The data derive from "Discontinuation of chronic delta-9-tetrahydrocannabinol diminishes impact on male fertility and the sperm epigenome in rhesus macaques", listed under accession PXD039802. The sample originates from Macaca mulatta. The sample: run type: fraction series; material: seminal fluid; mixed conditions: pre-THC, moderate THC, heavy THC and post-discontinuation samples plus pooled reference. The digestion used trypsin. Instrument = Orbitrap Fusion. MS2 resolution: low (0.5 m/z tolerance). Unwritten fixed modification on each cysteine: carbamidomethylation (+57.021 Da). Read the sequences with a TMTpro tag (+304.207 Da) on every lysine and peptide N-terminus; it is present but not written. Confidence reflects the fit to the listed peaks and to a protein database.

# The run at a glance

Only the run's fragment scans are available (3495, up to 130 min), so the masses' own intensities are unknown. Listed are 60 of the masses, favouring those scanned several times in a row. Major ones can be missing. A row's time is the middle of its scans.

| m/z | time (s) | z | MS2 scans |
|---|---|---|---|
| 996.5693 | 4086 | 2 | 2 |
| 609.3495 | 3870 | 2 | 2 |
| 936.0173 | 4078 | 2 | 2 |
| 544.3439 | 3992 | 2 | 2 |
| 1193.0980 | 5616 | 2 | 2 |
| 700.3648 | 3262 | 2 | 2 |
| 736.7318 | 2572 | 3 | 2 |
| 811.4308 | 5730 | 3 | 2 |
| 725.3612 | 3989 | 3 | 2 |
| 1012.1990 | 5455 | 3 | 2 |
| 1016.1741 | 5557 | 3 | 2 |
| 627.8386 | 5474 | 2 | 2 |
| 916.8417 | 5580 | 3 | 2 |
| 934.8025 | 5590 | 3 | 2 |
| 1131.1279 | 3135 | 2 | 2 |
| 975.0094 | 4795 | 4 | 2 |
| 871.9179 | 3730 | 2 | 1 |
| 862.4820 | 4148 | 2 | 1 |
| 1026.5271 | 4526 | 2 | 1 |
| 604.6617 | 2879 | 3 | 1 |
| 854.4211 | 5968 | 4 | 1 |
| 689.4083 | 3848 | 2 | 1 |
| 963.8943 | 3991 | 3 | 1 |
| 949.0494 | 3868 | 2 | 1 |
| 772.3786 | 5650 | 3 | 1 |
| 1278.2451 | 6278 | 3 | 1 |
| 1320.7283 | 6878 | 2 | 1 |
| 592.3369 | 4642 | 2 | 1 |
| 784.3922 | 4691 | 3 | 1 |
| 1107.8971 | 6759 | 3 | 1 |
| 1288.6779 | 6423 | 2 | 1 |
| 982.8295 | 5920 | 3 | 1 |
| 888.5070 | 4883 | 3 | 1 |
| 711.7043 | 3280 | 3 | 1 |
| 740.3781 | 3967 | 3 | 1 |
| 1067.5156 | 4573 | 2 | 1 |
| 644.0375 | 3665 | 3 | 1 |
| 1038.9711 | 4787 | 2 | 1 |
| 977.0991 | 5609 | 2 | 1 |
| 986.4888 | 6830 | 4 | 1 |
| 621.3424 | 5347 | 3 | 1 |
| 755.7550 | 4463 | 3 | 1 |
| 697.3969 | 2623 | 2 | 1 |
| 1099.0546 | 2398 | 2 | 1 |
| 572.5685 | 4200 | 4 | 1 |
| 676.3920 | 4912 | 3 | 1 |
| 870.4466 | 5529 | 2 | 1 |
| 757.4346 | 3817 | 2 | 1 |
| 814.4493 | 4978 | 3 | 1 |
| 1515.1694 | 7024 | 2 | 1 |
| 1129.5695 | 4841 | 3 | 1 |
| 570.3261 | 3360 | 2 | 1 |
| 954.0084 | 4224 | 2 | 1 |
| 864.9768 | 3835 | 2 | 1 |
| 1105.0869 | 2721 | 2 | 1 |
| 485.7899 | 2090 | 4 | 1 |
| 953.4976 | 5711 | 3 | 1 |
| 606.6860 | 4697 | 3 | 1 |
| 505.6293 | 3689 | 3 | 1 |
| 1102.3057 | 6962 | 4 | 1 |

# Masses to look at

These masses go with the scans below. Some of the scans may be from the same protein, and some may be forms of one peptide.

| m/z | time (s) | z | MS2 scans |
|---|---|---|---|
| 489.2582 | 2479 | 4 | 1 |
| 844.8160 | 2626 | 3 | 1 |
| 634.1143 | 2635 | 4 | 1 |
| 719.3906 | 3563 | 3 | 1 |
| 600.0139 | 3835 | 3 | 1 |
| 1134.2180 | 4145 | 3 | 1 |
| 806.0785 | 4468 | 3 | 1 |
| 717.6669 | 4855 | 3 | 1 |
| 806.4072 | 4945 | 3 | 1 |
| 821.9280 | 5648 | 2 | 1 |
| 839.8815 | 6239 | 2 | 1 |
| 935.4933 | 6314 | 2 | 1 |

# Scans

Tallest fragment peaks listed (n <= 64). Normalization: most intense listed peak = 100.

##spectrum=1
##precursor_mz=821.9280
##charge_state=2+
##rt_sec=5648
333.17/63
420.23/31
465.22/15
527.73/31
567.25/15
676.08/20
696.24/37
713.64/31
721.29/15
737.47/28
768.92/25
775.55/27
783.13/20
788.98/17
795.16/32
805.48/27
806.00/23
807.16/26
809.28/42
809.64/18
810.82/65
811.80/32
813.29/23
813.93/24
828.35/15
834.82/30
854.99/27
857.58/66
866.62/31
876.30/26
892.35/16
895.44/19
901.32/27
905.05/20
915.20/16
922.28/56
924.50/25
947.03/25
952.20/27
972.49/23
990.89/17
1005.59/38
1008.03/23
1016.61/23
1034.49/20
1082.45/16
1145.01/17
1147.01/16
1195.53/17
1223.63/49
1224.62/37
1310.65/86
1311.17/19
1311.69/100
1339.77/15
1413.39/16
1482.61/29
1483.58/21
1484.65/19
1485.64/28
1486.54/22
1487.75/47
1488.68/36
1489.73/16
Best hit: DFELLCLDGTR (0.99)
Protein: Lactotransferrin (LTF, F7BYZ5)
Interpreted peaks: 333.17 y3 | 420.23 b1 | 567.25 b2 | 696.24 b3 | 721.29 y6 | 809.28 b4 | 922.28 b5 | 1082.45 b6 | 1195.53 b7 | 1223.63 y10 | 1224.62 y10 13C | 1310.65 b8

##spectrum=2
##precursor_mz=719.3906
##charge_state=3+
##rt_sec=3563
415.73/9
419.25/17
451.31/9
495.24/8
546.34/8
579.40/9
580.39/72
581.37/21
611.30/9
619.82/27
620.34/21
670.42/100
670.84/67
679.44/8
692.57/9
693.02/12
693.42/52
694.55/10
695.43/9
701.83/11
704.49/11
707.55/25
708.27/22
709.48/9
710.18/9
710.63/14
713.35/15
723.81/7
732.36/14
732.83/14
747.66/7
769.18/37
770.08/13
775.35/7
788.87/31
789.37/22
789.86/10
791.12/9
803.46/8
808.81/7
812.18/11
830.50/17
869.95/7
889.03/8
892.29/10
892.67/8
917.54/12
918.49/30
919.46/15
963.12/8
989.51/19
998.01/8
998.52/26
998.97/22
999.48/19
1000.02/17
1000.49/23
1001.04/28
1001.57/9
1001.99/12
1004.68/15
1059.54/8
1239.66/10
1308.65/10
Best hit: NPSTVDAYSSHLKE (0.99)
Protein: Spermatogenesis associated 33 (SPATA33, F6TVY5)
Interpreted peaks: 415.73 y4++ | 419.25 b1 | 495.24 b7++ | 580.39 y2 | 581.37 y2 13C | 619.82 y8++ | 670.42 b13+++ | 693.42 y3 | 694.55 y3 13C | 704.49 b4 | 713.35 precursor-H2O+++ | 732.83 b11++ | 788.87 b12++ | 803.46 b5 | 830.50 y4 | 869.95 y13++ | 917.54 y5 | 918.49 b6 | 919.46 b6 13C | 989.51 b7 | 1004.68 y6 | 1239.66 b9 | 1308.65 b10-H2O

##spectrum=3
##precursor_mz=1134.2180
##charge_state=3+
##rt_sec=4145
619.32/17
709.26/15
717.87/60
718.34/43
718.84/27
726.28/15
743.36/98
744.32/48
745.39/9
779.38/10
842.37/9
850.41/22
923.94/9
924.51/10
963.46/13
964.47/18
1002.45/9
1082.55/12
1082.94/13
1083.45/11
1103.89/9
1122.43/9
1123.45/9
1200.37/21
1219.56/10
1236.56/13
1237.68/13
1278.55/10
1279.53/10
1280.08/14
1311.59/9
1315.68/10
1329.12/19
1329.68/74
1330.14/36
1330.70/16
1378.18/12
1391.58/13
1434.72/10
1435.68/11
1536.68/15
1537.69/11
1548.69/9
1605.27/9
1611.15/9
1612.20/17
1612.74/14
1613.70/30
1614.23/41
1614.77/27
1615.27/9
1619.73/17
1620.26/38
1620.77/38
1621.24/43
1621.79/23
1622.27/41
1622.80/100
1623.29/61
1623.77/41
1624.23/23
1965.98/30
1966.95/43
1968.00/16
Best hit: SNLCALCIGNEQ(+0.98)GEDKCVPNNNER (0.50); or SNLCALCIGN(+0.98)EQGEDKCVPNNNER (0.35)
The fragments leave the site open.
Protein: Lactotransferrin (LTF, F7BYZ5)
Interpreted peaks for the leading candidate: 619.32 b3 | 717.87 y9++ | 726.28 y6-NH3 | 743.36 y6 | 744.32 y6 13C | 779.38 b4 | 842.37 y7 | 850.41 b5 | 963.46 b6 | 1002.45 y8 | 1082.94 y16++ | 1200.37 b16++ | 1219.56 y18++ or b8-NH3 | 1236.56 b8 | 1237.68 b8 13C | 1280.08 b17++ | 1311.59 y20++ | 1329.68 b18++ | 1378.18 b19++ | 1391.58 y21++ | 1434.72 y9 | 1435.68 b20++ | 1536.68 b11 | 1537.69 b11 13C | 1614.23 b23++ | 1966.95 b15 | 1968.00 b15 13C

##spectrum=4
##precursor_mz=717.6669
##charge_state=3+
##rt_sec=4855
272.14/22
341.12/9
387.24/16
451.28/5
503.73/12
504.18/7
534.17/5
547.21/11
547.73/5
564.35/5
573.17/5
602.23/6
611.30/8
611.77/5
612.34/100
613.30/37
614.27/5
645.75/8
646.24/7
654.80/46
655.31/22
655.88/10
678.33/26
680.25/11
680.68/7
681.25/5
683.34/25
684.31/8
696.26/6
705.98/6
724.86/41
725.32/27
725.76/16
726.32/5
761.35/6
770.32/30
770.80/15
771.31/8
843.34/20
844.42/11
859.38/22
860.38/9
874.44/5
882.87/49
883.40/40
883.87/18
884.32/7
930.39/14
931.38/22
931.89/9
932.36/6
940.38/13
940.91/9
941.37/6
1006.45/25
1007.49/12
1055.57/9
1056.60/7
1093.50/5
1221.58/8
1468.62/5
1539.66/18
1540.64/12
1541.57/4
Best hit: FDEYFSQSCAPGADPR (0.99)
Protein: Lactotransferrin (LTF, F7BYZ5)
Interpreted peaks: 272.14 y2 | 387.24 y3 | 503.73 b5++ | 547.21 b6++ | 564.35 y11-H2O++ | 573.17 y11++ | 611.30 b7++ | 612.34 y6 | 613.30 y6 13C | 645.75 b8-H2O++ | 654.80 b8++ | 678.33 b3-H2O | 683.34 y7 | 684.31 y7 13C | 696.26 b3 | 761.35 b10-H2O++ | 770.32 b10++ | 843.34 y8 | 844.42 y8 13C | 859.38 b4 | 860.38 b4 13C | 882.87 b13++ | 930.39 y9 | 931.38 b14-H2O++ | 940.38 b14++ | 1006.45 b5 | 1007.49 b5 13C | 1093.50 b6 | 1221.58 b7 | 1468.62 b9 | 1539.66 b10 | 1540.64 b10 13C

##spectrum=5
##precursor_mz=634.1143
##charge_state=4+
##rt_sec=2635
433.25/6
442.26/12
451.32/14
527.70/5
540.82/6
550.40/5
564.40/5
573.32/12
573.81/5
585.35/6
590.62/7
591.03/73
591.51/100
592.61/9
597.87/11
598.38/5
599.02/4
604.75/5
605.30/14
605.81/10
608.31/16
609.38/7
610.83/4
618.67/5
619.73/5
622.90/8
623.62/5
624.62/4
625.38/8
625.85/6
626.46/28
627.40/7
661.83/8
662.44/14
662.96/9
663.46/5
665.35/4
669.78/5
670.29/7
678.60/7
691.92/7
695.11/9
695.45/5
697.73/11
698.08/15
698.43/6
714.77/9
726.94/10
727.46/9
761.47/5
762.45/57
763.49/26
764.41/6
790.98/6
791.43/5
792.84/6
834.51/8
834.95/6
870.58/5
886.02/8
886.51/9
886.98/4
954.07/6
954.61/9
Best hit: HPSPAASQEEKPDVK with an M+1 precursor (0.99)
Protein: Spermatogenesis associated 33 (SPATA33, F6TVY5)
Interpreted peaks: 442.26 b1 | 451.32 y1 | 550.40 y2 | 591.03 b11+++ | 597.87 y5++ | 605.30 b9++ | 608.31 b3-H2O | 609.38 b3-H2O 13C | 626.46 b3 | 627.40 b3 13C | 662.44 y6++ | 665.35 y3 | 698.08 y14+++ | 726.94 y7++ | 762.45 y4 | 763.49 y4 13C

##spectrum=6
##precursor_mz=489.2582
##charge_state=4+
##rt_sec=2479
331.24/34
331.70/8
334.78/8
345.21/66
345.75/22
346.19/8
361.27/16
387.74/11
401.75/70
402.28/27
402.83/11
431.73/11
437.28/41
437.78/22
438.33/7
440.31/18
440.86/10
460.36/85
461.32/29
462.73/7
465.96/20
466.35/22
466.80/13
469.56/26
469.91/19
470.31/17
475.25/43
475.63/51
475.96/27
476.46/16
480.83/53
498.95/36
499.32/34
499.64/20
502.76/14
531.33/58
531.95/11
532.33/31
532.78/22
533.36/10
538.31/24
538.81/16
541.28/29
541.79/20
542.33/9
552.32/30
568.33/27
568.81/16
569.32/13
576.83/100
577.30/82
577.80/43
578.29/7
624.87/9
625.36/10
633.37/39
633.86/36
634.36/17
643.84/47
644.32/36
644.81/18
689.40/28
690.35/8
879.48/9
Best hit: SCHLAMAPNHAVVSR (0.99)
Protein: Lactotransferrin (LTF, F7BYZ5)
Interpreted peaks: 334.78 y6++ | 345.21 b3++ | 361.27 y3 | 401.75 b4++ | 437.28 b5++ | 440.31 y8++ | 460.36 y4 | 461.32 y4 13C | 475.96 y9++ | 499.32 b11+++ | 502.76 b6++ | 531.33 y5 | 538.31 b7++ | 541.28 y10++ | 552.32 b2 | 576.83 y11++ | 633.37 y12++ | 643.84 b9++ | 689.40 b3 | 690.35 b3 13C | 879.48 y8

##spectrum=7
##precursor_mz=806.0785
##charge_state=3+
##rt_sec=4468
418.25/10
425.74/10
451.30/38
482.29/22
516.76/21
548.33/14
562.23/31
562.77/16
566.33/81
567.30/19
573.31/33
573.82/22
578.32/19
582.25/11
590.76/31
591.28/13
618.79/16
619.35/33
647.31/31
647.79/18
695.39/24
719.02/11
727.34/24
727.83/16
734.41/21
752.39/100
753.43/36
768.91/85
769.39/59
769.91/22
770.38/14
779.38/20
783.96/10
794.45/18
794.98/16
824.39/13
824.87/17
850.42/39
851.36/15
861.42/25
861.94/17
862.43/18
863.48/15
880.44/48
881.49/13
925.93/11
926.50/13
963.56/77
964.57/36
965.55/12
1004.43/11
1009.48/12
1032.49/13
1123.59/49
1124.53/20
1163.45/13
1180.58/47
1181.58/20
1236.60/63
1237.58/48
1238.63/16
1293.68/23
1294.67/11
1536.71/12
Best hit: SNLCALCIGNEQGEDK (0.99)
Protein: Lactotransferrin (LTF, F7BYZ5)
Interpreted peaks: 451.30 y1 | 548.33 y2-H2O | 562.23 y7++ or b7++ | 566.33 y2 | 567.30 y2 13C | 590.76 y8++ | 618.79 b8++ | 619.35 b3 | 647.31 y9++ or b9++ | 695.39 y3 | 727.34 y10++ | 734.41 y4-H2O | 752.39 y4 | 753.43 y4 13C | 768.91 b11++ | 779.38 b4 | 783.96 y11++ | 850.42 b5 | 851.36 b5 13C | 861.42 b13++ | 880.44 y5 | 881.49 y5 13C | 925.93 b14++ | 963.56 b6 | 964.57 b6 13C | 1009.48 y6 | 1123.59 y7 or b7 | 1180.58 y8 | 1181.58 y8 13C | 1236.60 b8 | 1237.58 b8 13C | 1293.68 y9 or b9 | 1536.71 b11

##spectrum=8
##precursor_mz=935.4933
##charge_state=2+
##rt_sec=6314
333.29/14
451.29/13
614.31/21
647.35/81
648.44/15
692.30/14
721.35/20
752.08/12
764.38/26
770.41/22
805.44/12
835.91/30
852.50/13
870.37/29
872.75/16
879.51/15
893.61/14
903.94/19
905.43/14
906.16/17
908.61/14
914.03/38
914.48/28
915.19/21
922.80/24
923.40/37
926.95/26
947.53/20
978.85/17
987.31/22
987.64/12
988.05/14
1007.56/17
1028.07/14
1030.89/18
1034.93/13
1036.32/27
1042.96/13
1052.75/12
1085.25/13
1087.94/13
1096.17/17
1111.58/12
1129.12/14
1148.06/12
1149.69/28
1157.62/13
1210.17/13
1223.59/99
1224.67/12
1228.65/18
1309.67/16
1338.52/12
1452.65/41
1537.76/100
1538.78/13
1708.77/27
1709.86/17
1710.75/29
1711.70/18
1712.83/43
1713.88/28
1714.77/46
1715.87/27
Against scan 1, this peptide measures about 227.13 Da heavier. Recurring here: that scan's y3, y6 and y10. Moved by the same mass: that scan's b1 to 647.35 (b3 here), b3 to 923.40 (b5 here), b5 to 1149.69 (b7 here), b6 to 1309.67 (b8 here), b8 to 1537.76 (b10 here).
Best hit: LNDFELLCLDGTR (0.99)
Protein: Lactotransferrin (LTF, F7BYZ5)
Interpreted peaks: 333.29 y3 | 647.35 b3 | 648.44 b3 13C | 721.35 y6 | 905.43 b5-H2O | 923.40 b5 | 947.53 y8 | 1149.69 b7 | 1223.59 y10 | 1224.67 y10 13C | 1309.67 b8 | 1338.52 y11 | 1452.65 y12 | 1537.76 b10 | 1538.78 b10 13C

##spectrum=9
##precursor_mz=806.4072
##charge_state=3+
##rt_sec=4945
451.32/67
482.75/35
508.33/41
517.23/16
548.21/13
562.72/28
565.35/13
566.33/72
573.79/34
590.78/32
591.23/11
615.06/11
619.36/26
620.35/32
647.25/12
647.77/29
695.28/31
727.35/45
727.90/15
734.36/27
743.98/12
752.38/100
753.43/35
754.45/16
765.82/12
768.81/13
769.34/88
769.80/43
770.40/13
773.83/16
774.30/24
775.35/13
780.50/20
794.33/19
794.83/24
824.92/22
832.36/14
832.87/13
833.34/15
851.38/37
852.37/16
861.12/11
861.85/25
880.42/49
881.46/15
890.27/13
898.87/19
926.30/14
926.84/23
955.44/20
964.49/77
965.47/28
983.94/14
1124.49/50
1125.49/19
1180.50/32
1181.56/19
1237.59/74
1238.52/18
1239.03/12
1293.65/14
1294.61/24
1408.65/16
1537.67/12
Against scan 7, the neutral mass is about 0.99 Da heavier. The peaks in common include that scan's y1, y2, y3, y4, y5, y8, y8++ and y10++.
Best hit: SN(+0.98)LCALCIGNEQGEDK (0.95)
Protein: Lactotransferrin (LTF, F7BYZ5)
Interpreted peaks: 451.32 y1 | 482.75 b6++ | 562.72 b7++ or y7++ | 566.33 y2 | 590.78 y8++ | 619.36 b8++ | 620.35 b3 | 647.25 y9++ | 695.28 y3 | 727.35 y10++ | 734.36 y4-H2O | 752.38 y4 | 753.43 y4 13C | 769.34 b11++ | 780.50 b4 | 833.34 b5-H2O or b12++ | 851.38 b5 | 852.37 b5 13C | 861.85 b13++ | 880.42 y5 | 881.46 y5 13C | 926.30 b14++ | 964.49 b6 | 965.47 b6 13C | 983.94 b15++ | 1124.49 b7 | 1125.49 b7 13C | 1180.50 y8 | 1181.56 y8 13C | 1237.59 b8 | 1238.52 b8 13C | 1293.65 y9 | 1294.61 b9 | 1408.65 b10 | 1537.67 b11

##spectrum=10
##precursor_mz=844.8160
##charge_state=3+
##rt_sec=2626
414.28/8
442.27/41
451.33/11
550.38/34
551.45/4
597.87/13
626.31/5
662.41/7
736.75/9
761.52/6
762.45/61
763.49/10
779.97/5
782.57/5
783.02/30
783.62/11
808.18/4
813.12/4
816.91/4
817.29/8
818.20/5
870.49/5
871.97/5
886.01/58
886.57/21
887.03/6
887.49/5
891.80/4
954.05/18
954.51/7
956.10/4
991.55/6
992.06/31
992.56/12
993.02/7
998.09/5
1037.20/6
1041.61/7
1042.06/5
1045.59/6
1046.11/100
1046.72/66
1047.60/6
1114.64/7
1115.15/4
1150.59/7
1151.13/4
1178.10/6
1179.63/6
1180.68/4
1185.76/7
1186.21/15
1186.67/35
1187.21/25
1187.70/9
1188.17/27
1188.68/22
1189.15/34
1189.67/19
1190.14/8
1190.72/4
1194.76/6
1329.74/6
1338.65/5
Best hit: HPSPAASQEEKPDVK (0.99)
Protein: Spermatogenesis associated 33 (SPATA33, F6TVY5)
Interpreted peaks: 414.28 a1 | 442.27 b1 | 451.33 y1 | 550.38 y2 | 551.45 y2 13C | 597.87 y5++ | 626.31 b3 | 762.45 y4 | 763.49 y4 13C | 886.01 b11++ | 954.05 y12++ | 992.06 b13++ | 1041.61 b14++ | 1046.11 y14++ | 1194.76 y5 | 1338.65 b10

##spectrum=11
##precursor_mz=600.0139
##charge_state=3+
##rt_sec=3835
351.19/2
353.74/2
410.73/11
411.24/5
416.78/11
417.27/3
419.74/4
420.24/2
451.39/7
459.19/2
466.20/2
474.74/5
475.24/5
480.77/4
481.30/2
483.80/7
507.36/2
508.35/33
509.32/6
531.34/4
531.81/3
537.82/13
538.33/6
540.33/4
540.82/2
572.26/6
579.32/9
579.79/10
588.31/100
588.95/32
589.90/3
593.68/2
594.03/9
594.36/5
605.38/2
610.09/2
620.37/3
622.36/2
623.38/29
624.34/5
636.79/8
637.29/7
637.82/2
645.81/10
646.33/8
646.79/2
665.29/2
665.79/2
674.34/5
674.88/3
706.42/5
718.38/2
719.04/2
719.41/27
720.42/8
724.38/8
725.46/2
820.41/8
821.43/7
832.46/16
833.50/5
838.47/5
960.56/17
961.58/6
Best hit: DVTVLQNTDGK (0.99)
Protein: Lactotransferrin (LTF, F7BYZ5)
Interpreted peaks: 410.73 y5-H2O++ | 416.78 b5++ | 419.74 y5++ | 420.24 b1 | 451.39 y1 | 480.77 b6++ | 483.80 y6++ | 508.35 y2 | 509.32 y2 13C | 537.82 b7++ | 540.33 y7++ | 579.32 b8-H2O++ | 588.31 b8++ | 594.03 precursor-H2O+++ | 605.38 y3-H2O | 620.37 b3 | 623.38 y3 | 624.34 y3 13C | 645.81 b9++ | 674.34 b10++ | 706.42 y4-H2O | 719.41 b4 | 720.42 b4 13C | 724.38 y4 | 725.46 y4 13C | 820.41 y5-H2O | 832.46 b5 | 833.50 b5 13C | 838.47 y5 | 960.56 b6 | 961.58 b6 13C

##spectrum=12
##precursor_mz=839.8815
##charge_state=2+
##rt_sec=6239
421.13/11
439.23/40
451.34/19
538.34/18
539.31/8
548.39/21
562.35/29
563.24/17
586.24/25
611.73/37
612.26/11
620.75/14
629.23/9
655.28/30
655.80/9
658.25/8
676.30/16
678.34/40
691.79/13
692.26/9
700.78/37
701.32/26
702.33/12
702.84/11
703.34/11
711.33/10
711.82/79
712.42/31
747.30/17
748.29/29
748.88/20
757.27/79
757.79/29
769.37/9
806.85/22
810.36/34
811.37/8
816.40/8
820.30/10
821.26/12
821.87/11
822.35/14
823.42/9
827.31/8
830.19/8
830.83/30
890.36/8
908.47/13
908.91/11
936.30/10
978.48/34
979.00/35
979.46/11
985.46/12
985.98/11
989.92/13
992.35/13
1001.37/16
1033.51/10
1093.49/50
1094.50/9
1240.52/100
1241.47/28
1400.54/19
Best hit: NGSDCPGTFCLF (0.99)
Protein: Lactotransferrin (LTF, F7BYZ5)
Interpreted peaks: 421.13 y3-H2O | 439.23 y3 | 586.24 y4 | 678.34 b4 | 810.36 a5 | 820.30 b5-H2O | 821.26 b5-NH3 | 830.83 precursor-H2O++ | 992.35 b7 | 1001.37 y8 | 1093.49 b8 | 1094.50 b8 13C | 1240.52 b9 | 1241.47 b9 13C | 1400.54 b10

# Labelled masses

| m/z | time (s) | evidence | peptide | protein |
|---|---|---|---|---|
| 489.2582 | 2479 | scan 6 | SCHLAMAPNHAVVSR | LTF |
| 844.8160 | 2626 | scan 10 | HPSPAASQEEKPDVK | SPATA33 |
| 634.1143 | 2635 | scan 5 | HPSPAASQEEKPDVK with an M+1 precursor | SPATA33 |
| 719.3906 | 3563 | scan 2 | NPSTVDAYSSHLKE | SPATA33 |
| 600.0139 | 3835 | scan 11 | DVTVLQNTDGK | LTF |
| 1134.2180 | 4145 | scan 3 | SNLCALCIGNEQ(+0.98)GEDKCVPNNNER (site uncertain) | LTF |
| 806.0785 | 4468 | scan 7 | SNLCALCIGNEQGEDK | LTF |
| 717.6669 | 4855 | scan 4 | FDEYFSQSCAPGADPR | LTF |
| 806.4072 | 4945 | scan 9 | SN(+0.98)LCALCIGNEQGEDK | LTF |
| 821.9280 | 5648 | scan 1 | DFELLCLDGTR | LTF |
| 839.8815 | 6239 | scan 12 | NGSDCPGTFCLF | LTF |
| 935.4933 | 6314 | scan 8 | LNDFELLCLDGTR | LTF |

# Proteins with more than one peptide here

- Scans 1, 3, 4, 6, 7, 8, 9, 11 and 12: 8 peptides of Lactotransferrin (LTF, F7BYZ5). These scans cover residues 541-580, 603-613, 624-636, 644-658 and 679-690 of its 747 residues.
- Scans 2, 5 and 10: 2 peptides of Spermatogenesis associated 33 (SPATA33, F6TVY5). These scans cover residues 117-131 and 182-195 of its 195 residues.